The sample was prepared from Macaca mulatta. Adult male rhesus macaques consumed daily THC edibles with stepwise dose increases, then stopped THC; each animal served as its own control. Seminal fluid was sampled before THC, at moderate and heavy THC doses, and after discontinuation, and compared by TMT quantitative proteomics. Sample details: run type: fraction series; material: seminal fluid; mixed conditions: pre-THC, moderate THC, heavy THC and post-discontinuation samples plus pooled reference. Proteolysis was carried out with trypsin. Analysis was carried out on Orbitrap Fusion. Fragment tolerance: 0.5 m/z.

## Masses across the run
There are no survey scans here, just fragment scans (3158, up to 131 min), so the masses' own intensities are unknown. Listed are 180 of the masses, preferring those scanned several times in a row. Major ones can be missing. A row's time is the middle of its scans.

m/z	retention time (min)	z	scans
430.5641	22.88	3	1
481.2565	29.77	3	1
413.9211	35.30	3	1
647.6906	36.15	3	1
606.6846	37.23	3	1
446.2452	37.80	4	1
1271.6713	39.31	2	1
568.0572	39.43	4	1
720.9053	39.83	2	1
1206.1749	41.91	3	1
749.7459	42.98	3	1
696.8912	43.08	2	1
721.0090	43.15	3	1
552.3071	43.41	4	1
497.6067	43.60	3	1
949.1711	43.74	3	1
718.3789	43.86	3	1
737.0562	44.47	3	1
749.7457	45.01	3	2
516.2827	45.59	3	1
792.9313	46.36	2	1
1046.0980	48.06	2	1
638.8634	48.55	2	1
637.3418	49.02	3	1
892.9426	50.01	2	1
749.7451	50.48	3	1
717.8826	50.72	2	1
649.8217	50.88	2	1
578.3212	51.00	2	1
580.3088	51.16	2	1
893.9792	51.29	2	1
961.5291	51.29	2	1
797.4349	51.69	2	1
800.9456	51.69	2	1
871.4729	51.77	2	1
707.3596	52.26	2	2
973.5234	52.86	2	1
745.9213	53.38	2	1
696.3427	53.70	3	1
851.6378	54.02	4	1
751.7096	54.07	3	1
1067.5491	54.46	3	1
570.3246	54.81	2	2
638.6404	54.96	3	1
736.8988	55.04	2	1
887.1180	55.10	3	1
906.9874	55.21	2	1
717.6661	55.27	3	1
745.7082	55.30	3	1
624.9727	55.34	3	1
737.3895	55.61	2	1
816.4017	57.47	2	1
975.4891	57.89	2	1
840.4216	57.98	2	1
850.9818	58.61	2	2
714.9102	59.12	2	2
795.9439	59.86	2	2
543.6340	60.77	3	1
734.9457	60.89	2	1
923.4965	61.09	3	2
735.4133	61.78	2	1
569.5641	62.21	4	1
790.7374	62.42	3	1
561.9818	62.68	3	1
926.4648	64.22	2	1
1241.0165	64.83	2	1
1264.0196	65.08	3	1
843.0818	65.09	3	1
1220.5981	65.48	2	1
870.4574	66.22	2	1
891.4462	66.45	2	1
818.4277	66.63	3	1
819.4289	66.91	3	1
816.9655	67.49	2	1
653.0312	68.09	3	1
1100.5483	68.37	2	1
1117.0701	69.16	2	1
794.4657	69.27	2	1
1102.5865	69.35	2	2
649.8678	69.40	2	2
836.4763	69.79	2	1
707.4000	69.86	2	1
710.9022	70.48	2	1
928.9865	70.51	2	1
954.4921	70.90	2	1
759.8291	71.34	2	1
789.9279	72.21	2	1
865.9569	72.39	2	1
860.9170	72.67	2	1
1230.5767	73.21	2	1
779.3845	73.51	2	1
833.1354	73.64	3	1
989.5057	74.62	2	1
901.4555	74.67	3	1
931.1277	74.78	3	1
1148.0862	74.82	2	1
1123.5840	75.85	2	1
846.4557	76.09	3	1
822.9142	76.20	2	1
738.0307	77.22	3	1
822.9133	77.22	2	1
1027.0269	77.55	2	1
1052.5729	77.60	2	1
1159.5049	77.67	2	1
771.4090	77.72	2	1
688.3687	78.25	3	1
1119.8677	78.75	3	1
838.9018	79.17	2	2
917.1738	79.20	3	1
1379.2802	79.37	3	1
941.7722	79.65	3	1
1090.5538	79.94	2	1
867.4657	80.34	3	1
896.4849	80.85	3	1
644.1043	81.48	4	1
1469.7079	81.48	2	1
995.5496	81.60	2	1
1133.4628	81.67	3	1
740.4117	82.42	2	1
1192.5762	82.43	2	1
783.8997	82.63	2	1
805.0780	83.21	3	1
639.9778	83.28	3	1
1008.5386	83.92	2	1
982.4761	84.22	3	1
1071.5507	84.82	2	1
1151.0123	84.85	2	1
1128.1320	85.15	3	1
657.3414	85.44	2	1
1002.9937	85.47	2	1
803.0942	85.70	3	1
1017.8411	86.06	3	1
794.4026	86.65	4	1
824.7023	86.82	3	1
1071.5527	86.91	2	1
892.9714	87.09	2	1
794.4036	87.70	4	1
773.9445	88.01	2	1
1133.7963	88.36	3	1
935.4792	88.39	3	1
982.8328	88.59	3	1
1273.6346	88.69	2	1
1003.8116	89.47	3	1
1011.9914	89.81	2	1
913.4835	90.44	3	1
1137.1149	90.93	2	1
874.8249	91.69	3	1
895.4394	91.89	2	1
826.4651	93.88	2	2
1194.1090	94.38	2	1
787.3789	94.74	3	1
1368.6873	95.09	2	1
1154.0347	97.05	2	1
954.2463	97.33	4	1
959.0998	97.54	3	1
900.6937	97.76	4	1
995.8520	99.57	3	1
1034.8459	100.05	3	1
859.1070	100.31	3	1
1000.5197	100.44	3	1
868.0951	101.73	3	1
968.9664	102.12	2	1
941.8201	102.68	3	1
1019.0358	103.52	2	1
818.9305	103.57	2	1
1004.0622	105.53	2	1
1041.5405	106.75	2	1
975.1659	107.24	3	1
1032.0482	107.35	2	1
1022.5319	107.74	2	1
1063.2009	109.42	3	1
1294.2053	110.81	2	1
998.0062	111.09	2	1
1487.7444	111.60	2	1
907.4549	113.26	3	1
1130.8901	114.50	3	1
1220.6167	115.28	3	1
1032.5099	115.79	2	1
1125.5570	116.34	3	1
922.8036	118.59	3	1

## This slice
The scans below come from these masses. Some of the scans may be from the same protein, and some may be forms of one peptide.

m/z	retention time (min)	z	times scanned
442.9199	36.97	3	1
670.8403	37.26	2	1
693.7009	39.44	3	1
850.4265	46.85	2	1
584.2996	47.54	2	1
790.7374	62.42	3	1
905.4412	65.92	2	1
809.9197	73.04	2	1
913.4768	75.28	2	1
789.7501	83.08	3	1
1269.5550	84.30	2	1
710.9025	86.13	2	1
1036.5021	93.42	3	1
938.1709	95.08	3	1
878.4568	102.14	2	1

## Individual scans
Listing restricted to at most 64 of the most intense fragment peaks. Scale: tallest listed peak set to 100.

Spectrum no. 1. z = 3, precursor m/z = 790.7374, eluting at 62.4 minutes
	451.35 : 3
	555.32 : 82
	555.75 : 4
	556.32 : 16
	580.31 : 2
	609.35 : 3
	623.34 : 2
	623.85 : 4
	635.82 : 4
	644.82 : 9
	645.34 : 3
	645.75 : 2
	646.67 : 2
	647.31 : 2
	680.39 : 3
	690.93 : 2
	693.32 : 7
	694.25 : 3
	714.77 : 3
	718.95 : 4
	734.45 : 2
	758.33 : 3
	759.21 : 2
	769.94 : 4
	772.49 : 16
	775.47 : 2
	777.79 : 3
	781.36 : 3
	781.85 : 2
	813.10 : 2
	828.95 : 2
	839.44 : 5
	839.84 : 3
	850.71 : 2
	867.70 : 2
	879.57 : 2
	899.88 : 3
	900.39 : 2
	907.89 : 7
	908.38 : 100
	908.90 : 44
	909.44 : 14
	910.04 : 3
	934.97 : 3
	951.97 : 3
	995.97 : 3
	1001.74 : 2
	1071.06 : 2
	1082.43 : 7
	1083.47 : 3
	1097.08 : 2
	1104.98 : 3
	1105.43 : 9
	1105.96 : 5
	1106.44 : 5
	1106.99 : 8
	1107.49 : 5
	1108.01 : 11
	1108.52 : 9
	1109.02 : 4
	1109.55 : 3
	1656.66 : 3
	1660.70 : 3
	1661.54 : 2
Peptide call: (+304.21)-SWDNC(+57.02)DEGK(+304.21)DPAVIR
Confidence: likely, 75%
Lower-ranked matches: n/a
Peak assignments:
555.32 y5
580.31 y8^2
644.82 y9^2
693.32 b3
694.25 b3 isotope
839.44 y12^2
908.38 b10^2
1082.43 b6
1083.47 b6 isotope

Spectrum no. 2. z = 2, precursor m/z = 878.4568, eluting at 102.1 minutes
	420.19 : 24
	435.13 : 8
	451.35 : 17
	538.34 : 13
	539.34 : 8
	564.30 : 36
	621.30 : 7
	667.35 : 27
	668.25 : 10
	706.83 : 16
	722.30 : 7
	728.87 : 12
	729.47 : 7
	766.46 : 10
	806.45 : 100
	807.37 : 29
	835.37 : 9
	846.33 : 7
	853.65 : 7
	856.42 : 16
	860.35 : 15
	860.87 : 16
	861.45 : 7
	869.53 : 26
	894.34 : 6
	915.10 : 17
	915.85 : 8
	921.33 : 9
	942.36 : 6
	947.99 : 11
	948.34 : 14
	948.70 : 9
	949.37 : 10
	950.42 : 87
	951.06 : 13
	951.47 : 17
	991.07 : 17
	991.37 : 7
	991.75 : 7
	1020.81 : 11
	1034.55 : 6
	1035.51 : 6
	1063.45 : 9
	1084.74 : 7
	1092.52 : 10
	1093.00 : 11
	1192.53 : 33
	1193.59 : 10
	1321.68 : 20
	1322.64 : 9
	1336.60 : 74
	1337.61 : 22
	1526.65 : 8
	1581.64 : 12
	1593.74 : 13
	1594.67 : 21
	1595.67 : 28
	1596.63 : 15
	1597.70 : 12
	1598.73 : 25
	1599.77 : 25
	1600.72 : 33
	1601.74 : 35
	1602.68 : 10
Peptide call: (+304.21)-DGSGTLDLEEFLR
Confidence: confident, 99%
Lower-ranked matches: n/a
Peak assignments:
420.19 b1
435.13 y3
564.30 y4 or b3
621.30 b4
722.30 b5
806.45 y6
807.37 y6 isotope
835.37 b6
869.53 precursor-H2O^2
921.33 y7
950.42 b7
1034.55 y8
1035.51 a8
1063.45 b8
1192.53 y10
1193.59 y10 isotope
1321.68 b10
1322.64 b10 isotope
1336.60 y12
1337.61 y12 isotope
1581.64 b12

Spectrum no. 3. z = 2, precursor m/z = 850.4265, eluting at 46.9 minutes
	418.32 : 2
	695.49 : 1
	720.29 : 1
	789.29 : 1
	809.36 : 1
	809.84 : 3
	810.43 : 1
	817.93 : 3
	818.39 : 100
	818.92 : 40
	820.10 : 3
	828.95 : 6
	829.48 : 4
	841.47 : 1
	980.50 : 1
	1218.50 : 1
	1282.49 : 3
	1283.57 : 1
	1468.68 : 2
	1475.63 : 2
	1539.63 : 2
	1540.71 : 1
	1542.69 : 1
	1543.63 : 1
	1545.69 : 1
Peptide call: (+304.21)-LTNTM(+15.99)VC(+57.02)AGAEGR
Confidence: probable, 90%
Lower-ranked matches: n/a
Peak assignments:
418.32 b1
980.50 b6
1282.49 y12
1283.57 y12 isotope
1468.68 b11

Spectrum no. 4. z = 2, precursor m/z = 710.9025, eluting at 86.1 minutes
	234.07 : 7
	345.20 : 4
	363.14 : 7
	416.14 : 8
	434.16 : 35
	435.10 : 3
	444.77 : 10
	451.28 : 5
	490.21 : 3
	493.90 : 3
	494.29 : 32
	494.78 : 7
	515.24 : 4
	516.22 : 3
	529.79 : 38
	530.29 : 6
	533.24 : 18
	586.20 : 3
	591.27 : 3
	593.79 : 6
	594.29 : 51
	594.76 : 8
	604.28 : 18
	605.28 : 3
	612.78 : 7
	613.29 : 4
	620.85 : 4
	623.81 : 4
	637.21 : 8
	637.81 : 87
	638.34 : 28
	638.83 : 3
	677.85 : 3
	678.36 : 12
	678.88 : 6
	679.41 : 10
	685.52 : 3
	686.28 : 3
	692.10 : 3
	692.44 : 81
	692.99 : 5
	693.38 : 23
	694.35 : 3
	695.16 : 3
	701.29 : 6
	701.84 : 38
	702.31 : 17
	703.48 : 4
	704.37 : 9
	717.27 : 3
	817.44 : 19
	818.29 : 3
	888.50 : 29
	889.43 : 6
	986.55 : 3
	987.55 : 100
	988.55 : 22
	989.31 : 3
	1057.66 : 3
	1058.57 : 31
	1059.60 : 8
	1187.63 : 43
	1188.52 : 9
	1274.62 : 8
Peptide call: (+304.21)-GQTLLAVAESQ
Confidence: confident, 99%
Lower-ranked matches: n/a
Peak assignments:
234.07 y2
363.14 y3
416.14 y4-H2O
434.16 y4
435.10 y4 isotope
490.21 b2
515.24 y5-H2O
533.24 y5
586.20 y6-H2O
591.27 b3
604.28 y6
605.28 y6 isotope
701.84 precursor-H2O^2
704.37 b4
717.27 y7
817.44 b5
818.29 b5 isotope
888.50 b6
889.43 b6 isotope
987.55 b7
988.55 b7 isotope
1058.57 b8
1187.63 b9
1188.52 b9 isotope
1274.62 b10

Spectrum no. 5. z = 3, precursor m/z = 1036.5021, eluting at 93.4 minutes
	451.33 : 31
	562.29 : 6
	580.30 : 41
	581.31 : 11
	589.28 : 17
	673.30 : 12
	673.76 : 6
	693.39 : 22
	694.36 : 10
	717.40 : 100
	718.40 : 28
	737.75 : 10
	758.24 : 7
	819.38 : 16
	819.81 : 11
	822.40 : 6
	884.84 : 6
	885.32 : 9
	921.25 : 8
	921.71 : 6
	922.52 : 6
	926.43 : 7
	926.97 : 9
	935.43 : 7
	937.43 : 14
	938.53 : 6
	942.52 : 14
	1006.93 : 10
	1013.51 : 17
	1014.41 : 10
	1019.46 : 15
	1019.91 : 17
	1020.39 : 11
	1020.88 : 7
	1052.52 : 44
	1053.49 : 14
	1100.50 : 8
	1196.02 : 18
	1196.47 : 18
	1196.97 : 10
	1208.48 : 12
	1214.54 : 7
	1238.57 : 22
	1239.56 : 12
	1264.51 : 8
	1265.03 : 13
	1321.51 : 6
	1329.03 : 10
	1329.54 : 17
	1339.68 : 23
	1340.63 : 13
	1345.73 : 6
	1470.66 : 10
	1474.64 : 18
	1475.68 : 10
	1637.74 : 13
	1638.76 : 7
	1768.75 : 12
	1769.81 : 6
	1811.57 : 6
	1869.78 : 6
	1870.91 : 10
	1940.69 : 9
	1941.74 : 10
Peptide call: (+304.21)-GQVQPQASNMEYMTWDDELEK(+304.21)
Confidence: confident, 99%
Lower-ranked matches: n/a
Peak assignments:
451.33 y1
562.29 y2-H2O
580.30 y2
581.31 y2 isotope
589.28 b3
673.30 b10^2
693.39 y3
694.36 y3 isotope
717.40 b4
718.40 b4 isotope
737.75 b11^2
819.38 b12^2
822.40 y4
885.32 b13^2
926.43 b14-H2O^2
935.43 b14^2
937.43 y5
938.53 y5 isotope
942.52 b6
1013.51 b7
1014.41 b7 isotope
1019.46 b15-H2O^2
1052.52 y6
1053.49 y6 isotope
1100.50 b8
1196.02 y17^2
1208.48 b18^2
1214.54 b9
1238.57 y7
1239.56 y7 isotope
1265.03 b19^2
1321.51 y8-H2O
1329.54 b20^2
1339.68 y8
1340.63 y8 isotope
1345.73 b10
1470.66 y9
1474.64 b11
1475.68 b11 isotope
1637.74 b12
1638.76 b12 isotope
1768.75 b13
1769.81 b13 isotope
1869.78 b14

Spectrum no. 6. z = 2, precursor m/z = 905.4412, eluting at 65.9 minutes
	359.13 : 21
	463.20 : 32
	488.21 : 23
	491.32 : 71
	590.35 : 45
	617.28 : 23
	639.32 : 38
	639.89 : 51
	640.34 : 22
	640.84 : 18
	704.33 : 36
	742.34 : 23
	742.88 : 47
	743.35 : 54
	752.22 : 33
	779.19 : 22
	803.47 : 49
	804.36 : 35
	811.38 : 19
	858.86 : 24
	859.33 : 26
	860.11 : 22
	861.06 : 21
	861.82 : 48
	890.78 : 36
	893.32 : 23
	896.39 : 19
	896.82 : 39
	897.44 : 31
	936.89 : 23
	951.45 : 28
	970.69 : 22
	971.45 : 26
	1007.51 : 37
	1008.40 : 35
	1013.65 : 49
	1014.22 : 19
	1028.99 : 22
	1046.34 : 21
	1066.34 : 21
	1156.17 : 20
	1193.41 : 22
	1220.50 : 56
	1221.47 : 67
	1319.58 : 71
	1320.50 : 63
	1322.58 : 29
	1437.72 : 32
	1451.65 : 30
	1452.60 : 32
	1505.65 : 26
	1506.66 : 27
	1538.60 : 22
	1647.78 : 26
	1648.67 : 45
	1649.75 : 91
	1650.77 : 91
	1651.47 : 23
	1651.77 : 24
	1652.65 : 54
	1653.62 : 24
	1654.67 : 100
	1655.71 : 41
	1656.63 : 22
Peptide call: (+304.21)-WVNVTC(+57.02)EEESPR
Confidence: confident, 99%
Lower-ranked matches: n/a
Peak assignments:
359.13 y3
463.20 a1
488.21 y4
491.32 b1
590.35 b2
617.28 y5
704.33 b3
803.47 b4
896.39 precursor-H2O^2
1007.51 y8
1220.50 y10
1319.58 y11
1320.50 y11 isotope
1322.58 b8
1451.65 b9
1452.60 b9 isotope
1538.60 b10

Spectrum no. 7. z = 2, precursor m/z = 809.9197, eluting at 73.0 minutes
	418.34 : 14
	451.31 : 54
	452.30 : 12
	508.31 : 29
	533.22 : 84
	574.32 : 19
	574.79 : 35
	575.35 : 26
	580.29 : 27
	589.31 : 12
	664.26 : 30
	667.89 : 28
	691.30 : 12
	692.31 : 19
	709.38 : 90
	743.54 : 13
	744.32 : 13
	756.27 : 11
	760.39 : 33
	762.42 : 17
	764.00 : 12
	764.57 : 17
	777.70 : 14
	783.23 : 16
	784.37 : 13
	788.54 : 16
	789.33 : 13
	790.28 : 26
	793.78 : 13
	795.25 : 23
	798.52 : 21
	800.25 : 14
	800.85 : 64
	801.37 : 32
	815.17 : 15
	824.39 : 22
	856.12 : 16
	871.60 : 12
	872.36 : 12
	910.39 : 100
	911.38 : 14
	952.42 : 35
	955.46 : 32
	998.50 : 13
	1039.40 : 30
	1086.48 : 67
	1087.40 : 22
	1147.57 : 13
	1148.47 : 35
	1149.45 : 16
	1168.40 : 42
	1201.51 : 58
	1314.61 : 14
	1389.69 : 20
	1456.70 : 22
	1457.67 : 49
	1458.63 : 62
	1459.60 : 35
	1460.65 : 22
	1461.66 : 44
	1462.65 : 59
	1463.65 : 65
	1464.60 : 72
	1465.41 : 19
Peptide call: (+304.21)-LDMMDEEK(+304.21)
Confidence: confident, 99%
Lower-ranked matches: n/a
Peak assignments:
418.34 b1
451.31 y1
452.30 y1 isotope
533.22 b2
580.29 y2
664.26 b3
692.31 y3-NH3
709.38 y3
795.25 b4
800.85 precursor-H2O^2
824.39 y4
910.39 b5
911.38 b5 isotope
955.46 y5
1039.40 b6
1086.48 y6
1087.40 y6 isotope
1168.40 b7
1201.51 y7

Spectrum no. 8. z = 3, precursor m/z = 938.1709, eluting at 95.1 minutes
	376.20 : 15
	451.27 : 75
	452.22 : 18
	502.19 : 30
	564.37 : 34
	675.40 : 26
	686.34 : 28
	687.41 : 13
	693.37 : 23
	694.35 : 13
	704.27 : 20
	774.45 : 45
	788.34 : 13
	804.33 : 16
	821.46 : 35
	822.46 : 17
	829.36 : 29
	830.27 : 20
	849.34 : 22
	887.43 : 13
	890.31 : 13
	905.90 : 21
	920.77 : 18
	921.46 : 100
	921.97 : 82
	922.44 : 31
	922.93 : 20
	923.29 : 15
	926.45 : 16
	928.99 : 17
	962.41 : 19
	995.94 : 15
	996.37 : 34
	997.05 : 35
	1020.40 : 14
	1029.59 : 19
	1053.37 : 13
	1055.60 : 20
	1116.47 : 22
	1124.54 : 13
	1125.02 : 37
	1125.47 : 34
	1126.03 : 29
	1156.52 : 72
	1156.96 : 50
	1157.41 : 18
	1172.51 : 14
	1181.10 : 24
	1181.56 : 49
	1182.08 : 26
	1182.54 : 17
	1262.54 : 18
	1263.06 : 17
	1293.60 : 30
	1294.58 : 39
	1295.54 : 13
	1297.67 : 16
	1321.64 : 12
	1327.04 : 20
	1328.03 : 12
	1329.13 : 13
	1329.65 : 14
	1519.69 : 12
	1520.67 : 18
Peptide call: (+304.21)-APQETYADIGGLDNQIQEIK(+304.21) at M+1
Confidence: possible, 40%
Lower-ranked matches: (+304.21)-APQETYADIGGLDN(+0.98)QIQEIK(+304.21) - unlikely, 25%; (+304.21)-APQETYADIGGLDNQIQ(+0.98)EIK(+304.21) - unlikely, 10%; (+304.21)-APQETYADIGGLDNQ(+0.98)IQEIK(+304.21) - unlikely, 10%
Peak assignments under the best match:
376.20 b1
451.27 y1
452.22 y1 isotope
564.37 y2
675.40 y3-H2O
693.37 y3
694.35 y3 isotope
704.27 b11^2
821.46 y4
822.46 y4 isotope
996.37 b16^2
1125.02 b18^2
1181.56 b19^2
1293.60 b9
1520.67 b12

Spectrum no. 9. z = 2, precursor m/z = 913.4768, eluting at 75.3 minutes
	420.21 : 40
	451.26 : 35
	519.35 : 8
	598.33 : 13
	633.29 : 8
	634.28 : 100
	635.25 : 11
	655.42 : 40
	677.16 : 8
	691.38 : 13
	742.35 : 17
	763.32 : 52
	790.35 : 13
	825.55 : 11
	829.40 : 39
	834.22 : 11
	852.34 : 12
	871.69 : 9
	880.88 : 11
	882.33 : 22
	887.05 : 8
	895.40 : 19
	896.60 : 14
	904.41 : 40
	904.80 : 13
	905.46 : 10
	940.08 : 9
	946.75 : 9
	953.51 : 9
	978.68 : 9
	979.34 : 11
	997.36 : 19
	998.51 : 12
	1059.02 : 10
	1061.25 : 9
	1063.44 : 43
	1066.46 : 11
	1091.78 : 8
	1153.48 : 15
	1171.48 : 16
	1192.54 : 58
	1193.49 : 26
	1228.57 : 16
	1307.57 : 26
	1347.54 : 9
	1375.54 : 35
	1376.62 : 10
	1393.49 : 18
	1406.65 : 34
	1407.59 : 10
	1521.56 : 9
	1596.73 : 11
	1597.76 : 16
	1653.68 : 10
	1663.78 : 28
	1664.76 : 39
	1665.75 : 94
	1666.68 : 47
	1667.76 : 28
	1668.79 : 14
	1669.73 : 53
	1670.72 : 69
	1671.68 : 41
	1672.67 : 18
Peptide call: (+304.21)-DVDEFSSSGFK(+304.21)
Confidence: confident, 99%
Lower-ranked matches: n/a
Peak assignments:
420.21 b1
451.26 y1
519.35 b2
598.33 y2
634.28 b3
635.25 b3 isotope
655.42 y3
742.35 y4
763.32 b4
829.40 y5
904.41 precursor-H2O^2
979.34 b6-H2O
997.36 b6
998.51 b6 isotope
1063.44 y7
1066.46 b7-H2O
1153.48 b8-H2O
1171.48 b8
1192.54 y8
1193.49 y8 isotope
1228.57 b9
1307.57 y9
1347.54 a10
1375.54 b10
1376.62 b10 isotope
1406.65 y10
1407.59 y10 isotope

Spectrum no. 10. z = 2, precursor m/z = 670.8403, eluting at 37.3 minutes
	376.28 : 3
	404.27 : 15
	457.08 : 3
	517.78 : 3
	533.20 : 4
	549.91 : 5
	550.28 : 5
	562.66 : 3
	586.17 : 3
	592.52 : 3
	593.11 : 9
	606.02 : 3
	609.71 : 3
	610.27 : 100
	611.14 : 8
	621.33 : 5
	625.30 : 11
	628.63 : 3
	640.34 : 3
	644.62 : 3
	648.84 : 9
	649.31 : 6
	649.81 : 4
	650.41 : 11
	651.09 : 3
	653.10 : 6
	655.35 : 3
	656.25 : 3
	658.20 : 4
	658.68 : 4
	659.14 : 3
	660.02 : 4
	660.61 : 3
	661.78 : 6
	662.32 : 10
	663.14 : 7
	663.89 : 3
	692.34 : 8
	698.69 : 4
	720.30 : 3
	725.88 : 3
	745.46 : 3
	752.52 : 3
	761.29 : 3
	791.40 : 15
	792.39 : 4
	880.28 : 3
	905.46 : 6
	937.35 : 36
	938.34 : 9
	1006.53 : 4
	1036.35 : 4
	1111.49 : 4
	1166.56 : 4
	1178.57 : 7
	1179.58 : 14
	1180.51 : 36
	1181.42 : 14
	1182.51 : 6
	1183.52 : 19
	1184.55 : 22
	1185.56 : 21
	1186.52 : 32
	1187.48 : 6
Peptide call: (+304.21)-VGC(+57.02)AVNTC(+57.02)R
Confidence: confident, 99%
Lower-ranked matches: n/a
Peak assignments:
376.28 a1
404.27 b1
533.20 y4-NH3
550.28 y4
621.33 b3
649.31 y5
692.34 b4
720.30 y6
791.40 b5
792.39 b5 isotope
880.28 y7
905.46 b6
937.35 y8
938.34 y8 isotope
1006.53 b7
1166.56 b8

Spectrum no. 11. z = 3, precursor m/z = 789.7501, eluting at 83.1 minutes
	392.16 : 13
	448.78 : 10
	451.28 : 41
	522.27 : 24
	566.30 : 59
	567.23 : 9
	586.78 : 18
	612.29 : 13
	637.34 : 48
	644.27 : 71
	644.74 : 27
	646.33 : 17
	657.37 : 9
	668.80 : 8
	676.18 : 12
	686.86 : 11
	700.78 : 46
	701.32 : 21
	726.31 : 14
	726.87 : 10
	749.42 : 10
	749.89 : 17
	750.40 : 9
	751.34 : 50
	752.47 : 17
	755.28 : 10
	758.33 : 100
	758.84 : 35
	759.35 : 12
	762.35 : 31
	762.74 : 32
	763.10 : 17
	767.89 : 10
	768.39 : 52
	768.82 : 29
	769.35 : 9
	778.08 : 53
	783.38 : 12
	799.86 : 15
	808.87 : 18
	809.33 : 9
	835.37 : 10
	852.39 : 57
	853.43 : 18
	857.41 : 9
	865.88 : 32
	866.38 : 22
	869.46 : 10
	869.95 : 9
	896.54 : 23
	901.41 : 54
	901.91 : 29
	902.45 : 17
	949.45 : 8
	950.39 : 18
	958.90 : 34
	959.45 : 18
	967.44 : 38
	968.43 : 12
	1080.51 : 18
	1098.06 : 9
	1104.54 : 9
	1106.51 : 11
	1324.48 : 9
Peptide call: (+304.21)-IIDHIM(+15.99)EDLDTNADK(+304.21)
Confidence: confident, 99%
Lower-ranked matches: n/a
Peak assignments:
392.16 b4^2
448.78 b5^2
451.28 y1
522.27 b6^2
566.30 y2
567.23 y2 isotope
586.78 b7^2
637.34 y3
644.27 b8^2
646.33 b3
700.78 b9^2
749.42 b10-H2O^2
751.34 y4
752.47 y4 isotope
758.33 b10^2
783.38 b4
799.86 b11-H2O^2
808.87 b11^2
835.37 y5-NH3
852.39 y5
853.43 y5 isotope
865.88 b12^2
896.54 b5
901.41 b13^2
949.45 y6-H2O
958.90 b14^2
967.44 y6
968.43 y6 isotope
1080.51 y7
1324.48 y9

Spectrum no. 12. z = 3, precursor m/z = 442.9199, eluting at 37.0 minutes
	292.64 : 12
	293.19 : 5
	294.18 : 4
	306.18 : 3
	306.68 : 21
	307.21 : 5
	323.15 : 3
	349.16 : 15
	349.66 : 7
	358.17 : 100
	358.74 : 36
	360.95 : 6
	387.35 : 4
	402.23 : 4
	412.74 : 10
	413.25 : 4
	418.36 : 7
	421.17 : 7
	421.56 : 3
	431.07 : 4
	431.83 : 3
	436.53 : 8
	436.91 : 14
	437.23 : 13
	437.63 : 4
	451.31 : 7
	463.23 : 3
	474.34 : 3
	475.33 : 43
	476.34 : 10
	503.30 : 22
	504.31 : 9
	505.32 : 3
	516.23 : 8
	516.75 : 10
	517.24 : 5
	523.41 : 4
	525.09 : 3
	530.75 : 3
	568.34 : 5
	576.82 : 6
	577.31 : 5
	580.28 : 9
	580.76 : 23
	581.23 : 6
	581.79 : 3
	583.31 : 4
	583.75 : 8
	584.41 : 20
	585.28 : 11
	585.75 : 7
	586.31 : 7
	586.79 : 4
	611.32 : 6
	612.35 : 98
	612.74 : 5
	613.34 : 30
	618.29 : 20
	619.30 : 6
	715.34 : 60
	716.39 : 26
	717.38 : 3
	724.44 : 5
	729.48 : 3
Peptide call: (+304.21)-LGHPDTLNR
Confidence: confident, 99%
Lower-ranked matches: n/a
Peak assignments:
306.68 b3^2
349.16 y6-H2O^2
358.17 y6^2
402.23 y3
412.74 b5^2
436.91 precursor-H2O^3
475.33 b2
476.34 b2 isotope
503.30 y4
504.31 y4 isotope
584.41 a3
612.35 b3
618.29 y5
619.30 y5 isotope
715.34 y6
716.39 y6 isotope

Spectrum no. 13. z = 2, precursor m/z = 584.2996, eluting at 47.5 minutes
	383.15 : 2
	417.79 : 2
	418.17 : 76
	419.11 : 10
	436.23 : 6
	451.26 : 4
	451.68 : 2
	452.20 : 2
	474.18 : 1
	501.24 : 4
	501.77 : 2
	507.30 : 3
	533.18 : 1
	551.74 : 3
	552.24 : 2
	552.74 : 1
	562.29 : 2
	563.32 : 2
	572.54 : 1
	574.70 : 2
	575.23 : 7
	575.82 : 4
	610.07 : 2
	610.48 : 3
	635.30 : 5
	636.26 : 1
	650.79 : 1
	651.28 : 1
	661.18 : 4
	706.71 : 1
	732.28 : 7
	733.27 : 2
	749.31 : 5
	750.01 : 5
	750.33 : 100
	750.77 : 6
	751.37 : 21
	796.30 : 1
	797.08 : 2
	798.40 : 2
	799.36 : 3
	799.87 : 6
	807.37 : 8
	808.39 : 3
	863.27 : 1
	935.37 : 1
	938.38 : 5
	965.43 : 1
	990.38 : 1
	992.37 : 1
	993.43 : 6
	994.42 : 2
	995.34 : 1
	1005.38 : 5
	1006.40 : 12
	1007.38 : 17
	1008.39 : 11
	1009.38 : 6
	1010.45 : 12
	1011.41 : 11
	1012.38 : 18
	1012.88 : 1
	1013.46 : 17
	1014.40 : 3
Peptide call: (+304.21)-MAQDGWR
Confidence: confident, 99%
Lower-ranked matches: n/a
Peak assignments:
418.17 y3
419.11 y3 isotope
436.23 b1
507.30 b2
575.23 precursor-H2O^2
635.30 b3
636.26 b3 isotope
661.18 y5
750.33 b4
807.37 b5
808.39 b5 isotope
993.43 b6
994.42 b6 isotope

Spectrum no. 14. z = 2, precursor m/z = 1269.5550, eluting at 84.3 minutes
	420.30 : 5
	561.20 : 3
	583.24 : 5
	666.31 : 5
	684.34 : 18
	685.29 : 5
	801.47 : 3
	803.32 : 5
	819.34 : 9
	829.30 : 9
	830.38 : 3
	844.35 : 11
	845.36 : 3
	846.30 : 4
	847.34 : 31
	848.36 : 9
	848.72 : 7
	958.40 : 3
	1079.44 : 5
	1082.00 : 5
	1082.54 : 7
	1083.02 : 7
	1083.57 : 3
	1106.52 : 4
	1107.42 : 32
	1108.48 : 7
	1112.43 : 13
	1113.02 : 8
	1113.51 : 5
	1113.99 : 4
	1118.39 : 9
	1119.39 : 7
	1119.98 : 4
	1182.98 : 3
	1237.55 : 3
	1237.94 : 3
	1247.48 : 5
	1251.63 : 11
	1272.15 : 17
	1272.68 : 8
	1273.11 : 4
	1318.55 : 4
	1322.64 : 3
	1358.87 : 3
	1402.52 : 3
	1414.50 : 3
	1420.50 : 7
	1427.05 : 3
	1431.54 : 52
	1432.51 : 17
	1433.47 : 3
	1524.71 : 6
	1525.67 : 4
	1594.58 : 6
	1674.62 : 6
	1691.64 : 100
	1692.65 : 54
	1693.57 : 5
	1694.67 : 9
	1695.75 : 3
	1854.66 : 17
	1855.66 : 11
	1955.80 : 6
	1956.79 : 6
Peptide call: (+304.21)-DYTYPYPSEC(+57.02)NPWC(+57.02)PER
Confidence: confident, 99%
Lower-ranked matches: n/a
Peak assignments:
420.30 b1
561.20 y4
583.24 b2
666.31 b3-H2O
684.34 b3
685.29 b3 isotope
819.34 a4
829.30 b4-H2O
844.35 y6
845.36 y6 isotope
846.30 y13^2
847.34 b4
848.36 b4 isotope
958.40 y7
1079.44 a6
1107.42 b6
1108.48 b6 isotope
1118.39 y8
1119.39 y8 isotope
1247.48 y9
1402.52 b9-H2O
1414.50 y11-NH3
1420.50 b9
1431.54 y11
1432.51 y11 isotope
1594.58 y12
1674.62 y13-NH3
1691.64 y13
1692.65 y13 isotope
1694.67 b11
1695.75 b11 isotope
1854.66 y14
1855.66 y14 isotope
1955.80 y15
1956.79 y15 isotope

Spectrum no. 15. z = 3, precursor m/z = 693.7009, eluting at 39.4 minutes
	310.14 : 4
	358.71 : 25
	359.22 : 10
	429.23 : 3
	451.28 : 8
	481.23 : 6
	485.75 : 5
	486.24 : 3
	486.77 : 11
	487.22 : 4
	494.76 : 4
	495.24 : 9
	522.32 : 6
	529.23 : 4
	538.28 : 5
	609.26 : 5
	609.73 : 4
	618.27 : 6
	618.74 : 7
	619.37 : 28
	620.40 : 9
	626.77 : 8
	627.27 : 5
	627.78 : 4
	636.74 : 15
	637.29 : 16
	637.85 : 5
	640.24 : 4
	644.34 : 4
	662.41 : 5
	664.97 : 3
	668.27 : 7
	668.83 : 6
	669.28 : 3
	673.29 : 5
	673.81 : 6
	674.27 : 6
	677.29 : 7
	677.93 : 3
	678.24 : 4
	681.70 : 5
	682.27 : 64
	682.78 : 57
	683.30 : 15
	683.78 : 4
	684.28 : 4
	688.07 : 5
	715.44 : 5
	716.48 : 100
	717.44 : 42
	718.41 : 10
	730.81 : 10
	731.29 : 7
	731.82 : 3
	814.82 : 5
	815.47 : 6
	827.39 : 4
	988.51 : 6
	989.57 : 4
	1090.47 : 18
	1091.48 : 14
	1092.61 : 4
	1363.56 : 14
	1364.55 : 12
Peptide call: (+304.21)-SDHGSSISC(+57.02)QPPAK(+304.21)
Confidence: confident, 99%
Lower-ranked matches: n/a
Peak assignments:
310.14 y3^2
358.71 y4^2
451.28 y1
485.75 b7-H2O^2
495.24 b7^2
522.32 y2
529.23 b8-H2O^2
538.28 b8^2
609.26 b9-H2O^2
618.27 b9^2
619.37 y3
620.40 y3 isotope
637.29 y9-H2O^2
644.34 b3
682.27 b10^2
716.48 y4
717.44 y4 isotope
730.81 b11^2
814.82 b13^2
988.51 b7
989.57 b7 isotope
1363.56 b10
1364.55 b10 isotope

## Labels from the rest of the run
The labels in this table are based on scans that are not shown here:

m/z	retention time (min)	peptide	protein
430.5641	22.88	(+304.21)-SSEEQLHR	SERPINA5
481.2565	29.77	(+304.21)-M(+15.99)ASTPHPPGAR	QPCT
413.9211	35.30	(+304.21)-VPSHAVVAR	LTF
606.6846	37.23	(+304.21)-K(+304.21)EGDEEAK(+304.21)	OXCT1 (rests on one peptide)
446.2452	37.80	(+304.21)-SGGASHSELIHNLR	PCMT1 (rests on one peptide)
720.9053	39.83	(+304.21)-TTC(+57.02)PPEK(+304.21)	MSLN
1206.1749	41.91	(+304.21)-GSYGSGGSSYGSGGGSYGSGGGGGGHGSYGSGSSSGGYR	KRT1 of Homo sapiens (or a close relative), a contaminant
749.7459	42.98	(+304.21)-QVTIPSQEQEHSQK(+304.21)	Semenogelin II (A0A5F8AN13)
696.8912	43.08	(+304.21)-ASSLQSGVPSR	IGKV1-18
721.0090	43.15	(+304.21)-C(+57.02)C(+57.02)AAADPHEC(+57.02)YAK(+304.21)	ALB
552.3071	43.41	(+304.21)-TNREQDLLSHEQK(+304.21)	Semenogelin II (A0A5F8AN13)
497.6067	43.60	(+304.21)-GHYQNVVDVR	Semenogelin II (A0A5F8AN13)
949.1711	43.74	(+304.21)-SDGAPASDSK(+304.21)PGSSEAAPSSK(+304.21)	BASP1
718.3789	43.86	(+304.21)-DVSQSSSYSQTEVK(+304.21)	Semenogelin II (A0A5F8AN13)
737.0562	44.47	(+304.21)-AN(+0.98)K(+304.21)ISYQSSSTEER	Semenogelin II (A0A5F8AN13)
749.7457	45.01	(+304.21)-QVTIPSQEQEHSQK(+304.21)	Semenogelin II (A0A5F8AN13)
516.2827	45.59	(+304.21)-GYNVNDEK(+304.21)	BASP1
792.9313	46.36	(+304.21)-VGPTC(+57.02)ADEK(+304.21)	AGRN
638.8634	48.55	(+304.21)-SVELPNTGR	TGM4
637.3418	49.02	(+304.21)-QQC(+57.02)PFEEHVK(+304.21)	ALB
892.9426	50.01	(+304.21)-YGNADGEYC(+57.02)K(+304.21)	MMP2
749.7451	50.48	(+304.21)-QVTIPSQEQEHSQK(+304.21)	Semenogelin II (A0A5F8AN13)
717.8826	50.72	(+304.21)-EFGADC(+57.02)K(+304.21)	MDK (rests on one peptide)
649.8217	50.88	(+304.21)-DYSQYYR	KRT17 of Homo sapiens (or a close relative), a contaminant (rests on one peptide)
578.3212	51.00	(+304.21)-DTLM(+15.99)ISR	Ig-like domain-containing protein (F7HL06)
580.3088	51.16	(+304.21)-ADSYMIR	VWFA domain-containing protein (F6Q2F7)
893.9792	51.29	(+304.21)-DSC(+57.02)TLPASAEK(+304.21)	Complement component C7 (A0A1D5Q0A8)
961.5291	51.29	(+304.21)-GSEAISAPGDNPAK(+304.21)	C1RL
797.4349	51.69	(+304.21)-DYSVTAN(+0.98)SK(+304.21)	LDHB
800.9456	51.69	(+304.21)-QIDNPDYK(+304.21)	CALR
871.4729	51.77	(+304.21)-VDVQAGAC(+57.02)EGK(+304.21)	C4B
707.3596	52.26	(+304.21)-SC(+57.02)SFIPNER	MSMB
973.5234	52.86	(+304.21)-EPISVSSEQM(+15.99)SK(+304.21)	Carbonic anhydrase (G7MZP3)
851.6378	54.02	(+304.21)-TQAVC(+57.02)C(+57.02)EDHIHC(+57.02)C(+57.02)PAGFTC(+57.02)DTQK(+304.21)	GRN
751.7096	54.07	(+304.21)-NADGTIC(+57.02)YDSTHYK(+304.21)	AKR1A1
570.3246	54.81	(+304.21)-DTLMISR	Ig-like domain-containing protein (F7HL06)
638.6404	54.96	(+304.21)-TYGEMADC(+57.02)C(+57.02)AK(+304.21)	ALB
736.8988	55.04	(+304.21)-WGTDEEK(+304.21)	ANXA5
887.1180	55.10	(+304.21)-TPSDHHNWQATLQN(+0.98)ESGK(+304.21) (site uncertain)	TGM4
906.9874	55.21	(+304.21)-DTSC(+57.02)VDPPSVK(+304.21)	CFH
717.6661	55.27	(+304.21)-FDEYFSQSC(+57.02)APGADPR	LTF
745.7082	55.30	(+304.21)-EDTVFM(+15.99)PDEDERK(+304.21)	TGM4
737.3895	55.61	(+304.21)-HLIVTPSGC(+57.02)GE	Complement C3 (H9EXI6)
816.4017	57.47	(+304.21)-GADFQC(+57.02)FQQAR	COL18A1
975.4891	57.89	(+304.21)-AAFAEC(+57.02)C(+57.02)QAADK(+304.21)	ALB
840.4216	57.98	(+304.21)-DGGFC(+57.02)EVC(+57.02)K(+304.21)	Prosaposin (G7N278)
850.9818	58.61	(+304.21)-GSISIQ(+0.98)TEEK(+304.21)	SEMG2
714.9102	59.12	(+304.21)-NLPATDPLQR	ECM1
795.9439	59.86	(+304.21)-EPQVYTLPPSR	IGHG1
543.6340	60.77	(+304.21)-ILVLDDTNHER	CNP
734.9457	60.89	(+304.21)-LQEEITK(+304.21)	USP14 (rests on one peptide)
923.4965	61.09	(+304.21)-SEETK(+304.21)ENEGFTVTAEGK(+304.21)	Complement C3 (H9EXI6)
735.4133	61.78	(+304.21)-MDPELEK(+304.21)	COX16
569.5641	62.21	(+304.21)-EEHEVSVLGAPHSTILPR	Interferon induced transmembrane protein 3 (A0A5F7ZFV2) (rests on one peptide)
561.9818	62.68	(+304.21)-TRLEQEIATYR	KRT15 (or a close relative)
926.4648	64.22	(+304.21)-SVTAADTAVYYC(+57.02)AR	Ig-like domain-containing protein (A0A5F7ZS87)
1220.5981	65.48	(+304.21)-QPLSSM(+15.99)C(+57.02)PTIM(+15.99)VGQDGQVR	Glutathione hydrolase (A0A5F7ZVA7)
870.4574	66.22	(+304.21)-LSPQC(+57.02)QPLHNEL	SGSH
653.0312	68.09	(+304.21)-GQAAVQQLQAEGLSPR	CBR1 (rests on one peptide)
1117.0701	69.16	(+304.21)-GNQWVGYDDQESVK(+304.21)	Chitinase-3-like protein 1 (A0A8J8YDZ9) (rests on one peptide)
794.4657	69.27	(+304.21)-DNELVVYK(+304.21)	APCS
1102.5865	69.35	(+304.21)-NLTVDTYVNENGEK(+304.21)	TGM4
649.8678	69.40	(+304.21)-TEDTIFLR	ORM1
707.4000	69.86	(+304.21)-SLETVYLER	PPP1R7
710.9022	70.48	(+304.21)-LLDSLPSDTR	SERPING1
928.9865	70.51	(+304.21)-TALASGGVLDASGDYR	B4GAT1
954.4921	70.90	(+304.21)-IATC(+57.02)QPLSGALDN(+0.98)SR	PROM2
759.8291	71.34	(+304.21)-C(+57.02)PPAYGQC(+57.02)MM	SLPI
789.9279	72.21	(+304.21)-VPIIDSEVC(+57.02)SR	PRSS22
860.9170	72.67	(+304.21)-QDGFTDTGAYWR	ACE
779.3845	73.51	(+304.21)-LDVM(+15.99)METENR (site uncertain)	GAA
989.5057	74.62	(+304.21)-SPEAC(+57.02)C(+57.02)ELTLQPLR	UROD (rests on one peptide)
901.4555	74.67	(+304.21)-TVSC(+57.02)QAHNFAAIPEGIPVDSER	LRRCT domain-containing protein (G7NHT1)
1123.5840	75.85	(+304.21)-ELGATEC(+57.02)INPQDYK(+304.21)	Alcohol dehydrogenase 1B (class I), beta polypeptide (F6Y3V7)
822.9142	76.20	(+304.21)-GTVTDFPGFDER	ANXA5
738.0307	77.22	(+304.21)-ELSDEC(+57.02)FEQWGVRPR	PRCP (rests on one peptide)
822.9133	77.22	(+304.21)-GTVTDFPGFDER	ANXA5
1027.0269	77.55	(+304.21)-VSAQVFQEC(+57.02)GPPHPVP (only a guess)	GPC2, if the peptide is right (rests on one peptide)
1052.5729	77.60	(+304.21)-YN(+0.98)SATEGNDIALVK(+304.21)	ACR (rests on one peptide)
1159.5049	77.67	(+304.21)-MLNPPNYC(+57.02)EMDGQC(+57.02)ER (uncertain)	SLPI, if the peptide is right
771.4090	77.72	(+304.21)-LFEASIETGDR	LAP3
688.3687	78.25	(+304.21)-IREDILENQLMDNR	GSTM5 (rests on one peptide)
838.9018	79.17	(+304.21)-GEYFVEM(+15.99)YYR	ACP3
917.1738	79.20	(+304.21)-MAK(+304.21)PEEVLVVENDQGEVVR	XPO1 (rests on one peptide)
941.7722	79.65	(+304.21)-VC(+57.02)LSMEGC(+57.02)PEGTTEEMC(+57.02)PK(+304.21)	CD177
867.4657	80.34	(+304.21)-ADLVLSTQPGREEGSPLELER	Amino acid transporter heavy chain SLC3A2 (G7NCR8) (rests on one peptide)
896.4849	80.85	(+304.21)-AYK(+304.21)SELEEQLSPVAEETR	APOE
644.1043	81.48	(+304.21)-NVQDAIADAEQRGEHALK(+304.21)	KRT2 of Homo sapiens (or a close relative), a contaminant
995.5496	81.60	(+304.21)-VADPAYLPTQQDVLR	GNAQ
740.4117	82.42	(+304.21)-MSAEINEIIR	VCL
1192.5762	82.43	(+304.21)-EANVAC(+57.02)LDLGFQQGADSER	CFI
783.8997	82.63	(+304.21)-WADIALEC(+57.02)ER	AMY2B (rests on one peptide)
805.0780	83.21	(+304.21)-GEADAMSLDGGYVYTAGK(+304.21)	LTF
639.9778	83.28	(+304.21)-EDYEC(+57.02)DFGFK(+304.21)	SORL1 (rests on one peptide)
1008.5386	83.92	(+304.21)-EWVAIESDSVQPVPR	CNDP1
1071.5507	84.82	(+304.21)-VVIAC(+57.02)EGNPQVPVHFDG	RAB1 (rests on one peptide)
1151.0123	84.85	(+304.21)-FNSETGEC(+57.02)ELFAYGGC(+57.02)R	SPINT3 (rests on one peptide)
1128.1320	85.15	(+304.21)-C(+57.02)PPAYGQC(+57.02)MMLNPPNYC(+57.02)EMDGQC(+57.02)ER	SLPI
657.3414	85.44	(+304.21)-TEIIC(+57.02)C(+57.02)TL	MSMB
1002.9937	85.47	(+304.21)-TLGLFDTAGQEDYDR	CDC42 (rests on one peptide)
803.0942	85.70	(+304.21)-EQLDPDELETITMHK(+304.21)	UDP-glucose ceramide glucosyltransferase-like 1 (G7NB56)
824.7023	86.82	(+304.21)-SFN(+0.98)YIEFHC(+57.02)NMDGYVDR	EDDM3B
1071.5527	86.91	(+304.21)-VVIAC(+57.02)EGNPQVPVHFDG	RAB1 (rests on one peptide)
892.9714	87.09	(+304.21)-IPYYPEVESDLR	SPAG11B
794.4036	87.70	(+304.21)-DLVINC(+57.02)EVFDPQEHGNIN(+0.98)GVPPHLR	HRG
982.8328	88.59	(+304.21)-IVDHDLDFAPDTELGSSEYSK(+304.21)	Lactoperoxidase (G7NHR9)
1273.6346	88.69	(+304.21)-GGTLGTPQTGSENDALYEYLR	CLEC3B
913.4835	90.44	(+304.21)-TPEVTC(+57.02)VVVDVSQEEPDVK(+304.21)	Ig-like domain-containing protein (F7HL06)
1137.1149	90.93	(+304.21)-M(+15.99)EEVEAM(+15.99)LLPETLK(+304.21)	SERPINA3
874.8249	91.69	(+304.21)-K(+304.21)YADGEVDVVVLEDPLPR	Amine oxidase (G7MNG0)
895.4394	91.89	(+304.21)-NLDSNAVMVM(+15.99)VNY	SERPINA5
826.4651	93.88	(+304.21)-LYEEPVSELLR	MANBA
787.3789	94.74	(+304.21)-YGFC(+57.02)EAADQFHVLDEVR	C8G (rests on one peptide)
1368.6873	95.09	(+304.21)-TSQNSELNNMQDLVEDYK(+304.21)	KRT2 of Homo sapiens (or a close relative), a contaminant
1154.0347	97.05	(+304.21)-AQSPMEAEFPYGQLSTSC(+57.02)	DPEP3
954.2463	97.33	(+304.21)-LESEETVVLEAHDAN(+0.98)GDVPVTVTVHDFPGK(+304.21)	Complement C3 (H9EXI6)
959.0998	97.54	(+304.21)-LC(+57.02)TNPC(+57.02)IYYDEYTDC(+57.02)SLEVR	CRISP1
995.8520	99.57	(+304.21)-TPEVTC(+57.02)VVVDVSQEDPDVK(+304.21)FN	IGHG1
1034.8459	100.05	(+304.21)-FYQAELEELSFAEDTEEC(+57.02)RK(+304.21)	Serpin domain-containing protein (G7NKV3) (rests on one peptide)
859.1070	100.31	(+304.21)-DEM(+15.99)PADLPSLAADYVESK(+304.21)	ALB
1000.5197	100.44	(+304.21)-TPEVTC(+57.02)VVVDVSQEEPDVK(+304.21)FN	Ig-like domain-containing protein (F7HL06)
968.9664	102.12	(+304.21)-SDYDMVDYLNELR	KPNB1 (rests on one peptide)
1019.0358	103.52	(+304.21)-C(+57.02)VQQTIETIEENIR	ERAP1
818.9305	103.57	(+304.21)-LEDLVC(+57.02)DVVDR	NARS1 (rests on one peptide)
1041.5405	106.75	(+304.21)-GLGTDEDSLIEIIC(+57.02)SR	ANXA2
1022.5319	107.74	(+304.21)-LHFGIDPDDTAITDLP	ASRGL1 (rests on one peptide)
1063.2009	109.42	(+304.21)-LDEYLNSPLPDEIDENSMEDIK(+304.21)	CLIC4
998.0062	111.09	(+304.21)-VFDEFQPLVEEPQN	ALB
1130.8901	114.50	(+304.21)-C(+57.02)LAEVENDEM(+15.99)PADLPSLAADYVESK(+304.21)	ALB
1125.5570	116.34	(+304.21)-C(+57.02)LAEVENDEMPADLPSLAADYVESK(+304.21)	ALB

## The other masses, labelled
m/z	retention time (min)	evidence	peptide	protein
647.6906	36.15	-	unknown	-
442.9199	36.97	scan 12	(+304.21)-LGHPDTLNR	S100A9
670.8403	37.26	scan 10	(+304.21)-VGC(+57.02)AVNTC(+57.02)R	CRISPLD2
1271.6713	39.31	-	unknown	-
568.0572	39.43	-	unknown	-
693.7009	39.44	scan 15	(+304.21)-SDHGSSISC(+57.02)QPPAK(+304.21)	LRG1
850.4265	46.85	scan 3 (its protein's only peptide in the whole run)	(+304.21)-LTNTM(+15.99)VC(+57.02)AGAEGR	Peptidase S1 domain-containing protein (A0A8J8YBV7) (rests on one peptide)
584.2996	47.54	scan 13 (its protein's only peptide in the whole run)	(+304.21)-MAQDGWR	Alpha-galactosidase (G7N431) (rests on one peptide)
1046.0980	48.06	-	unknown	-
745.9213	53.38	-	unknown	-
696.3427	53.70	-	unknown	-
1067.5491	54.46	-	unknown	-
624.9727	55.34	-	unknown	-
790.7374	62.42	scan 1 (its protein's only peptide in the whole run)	(+304.21)-SWDNC(+57.02)DEGK(+304.21)DPAVIR (uncertain)	GM2A, if the peptide is right (rests on one peptide)
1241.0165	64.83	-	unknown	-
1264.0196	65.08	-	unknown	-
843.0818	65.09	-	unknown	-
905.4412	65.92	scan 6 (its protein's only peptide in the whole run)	(+304.21)-WVNVTC(+57.02)EEESPR	KLHL10 (rests on one peptide)
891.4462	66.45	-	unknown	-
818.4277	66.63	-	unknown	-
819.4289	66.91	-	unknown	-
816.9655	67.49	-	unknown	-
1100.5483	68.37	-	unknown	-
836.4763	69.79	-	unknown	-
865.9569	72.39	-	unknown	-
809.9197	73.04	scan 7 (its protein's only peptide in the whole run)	(+304.21)-LDMMDEEK(+304.21)	SERPINB6 (rests on one peptide)
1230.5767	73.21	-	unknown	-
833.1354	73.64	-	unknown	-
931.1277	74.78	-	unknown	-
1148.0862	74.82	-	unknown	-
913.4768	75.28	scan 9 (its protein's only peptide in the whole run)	(+304.21)-DVDEFSSSGFK(+304.21)	UPAR/Ly6 domain-containing protein (A0A5F7ZEC1) (rests on one peptide)
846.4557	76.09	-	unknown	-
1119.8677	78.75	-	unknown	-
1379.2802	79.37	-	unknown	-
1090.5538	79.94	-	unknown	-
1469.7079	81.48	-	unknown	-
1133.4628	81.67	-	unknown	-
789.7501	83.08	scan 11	(+304.21)-IIDHIM(+15.99)EDLDTNADK(+304.21)	S100A9
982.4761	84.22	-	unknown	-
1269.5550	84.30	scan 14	(+304.21)-DYTYPYPSEC(+57.02)NPWC(+57.02)PER	CRISPLD2
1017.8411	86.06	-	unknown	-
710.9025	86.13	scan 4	(+304.21)-GQTLLAVAESQ	LRG1
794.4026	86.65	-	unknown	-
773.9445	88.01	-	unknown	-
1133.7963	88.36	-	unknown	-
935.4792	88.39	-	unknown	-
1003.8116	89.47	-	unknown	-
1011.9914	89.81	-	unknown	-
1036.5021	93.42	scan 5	(+304.21)-GQVQPQASNMEYMTWDDELEK(+304.21)	CRISPLD2
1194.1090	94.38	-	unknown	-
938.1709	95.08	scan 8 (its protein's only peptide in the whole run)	(+304.21)-APQETYADIGGLDNQIQEIK(+304.21) at M+1 (modification uncertain)	PSMC1 (rests on one peptide)
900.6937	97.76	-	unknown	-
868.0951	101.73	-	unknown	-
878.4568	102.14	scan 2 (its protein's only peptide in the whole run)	(+304.21)-DGSGTLDLEEFLR	CAPS (rests on one peptide)
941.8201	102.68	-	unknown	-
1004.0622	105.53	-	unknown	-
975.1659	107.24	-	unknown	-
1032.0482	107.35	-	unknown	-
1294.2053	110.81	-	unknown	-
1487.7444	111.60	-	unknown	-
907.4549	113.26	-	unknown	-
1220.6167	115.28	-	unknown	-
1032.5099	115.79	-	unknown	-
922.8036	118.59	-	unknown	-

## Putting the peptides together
- Scans 4 and 15: 2 peptides of Leucine rich alpha-2-glycoprotein 1 (LRG1, F7HCV8). These scans cover residues 84-97 and 373-383 of its 383 residues.
- Scans 5, 10 and 14: 3 peptides of Cysteine-rich secretory protein LCCL domain-containing 2 (CRISPLD2, I0FG20). These scans cover residues 68-88, 137-153 and 173-181 of its 497 residues.
- Scans 11 and 12: 2 peptides of Protein S100 (S100A9, F7F8G8). These scans cover residues 26-34 and 58-72 of its 114 residues.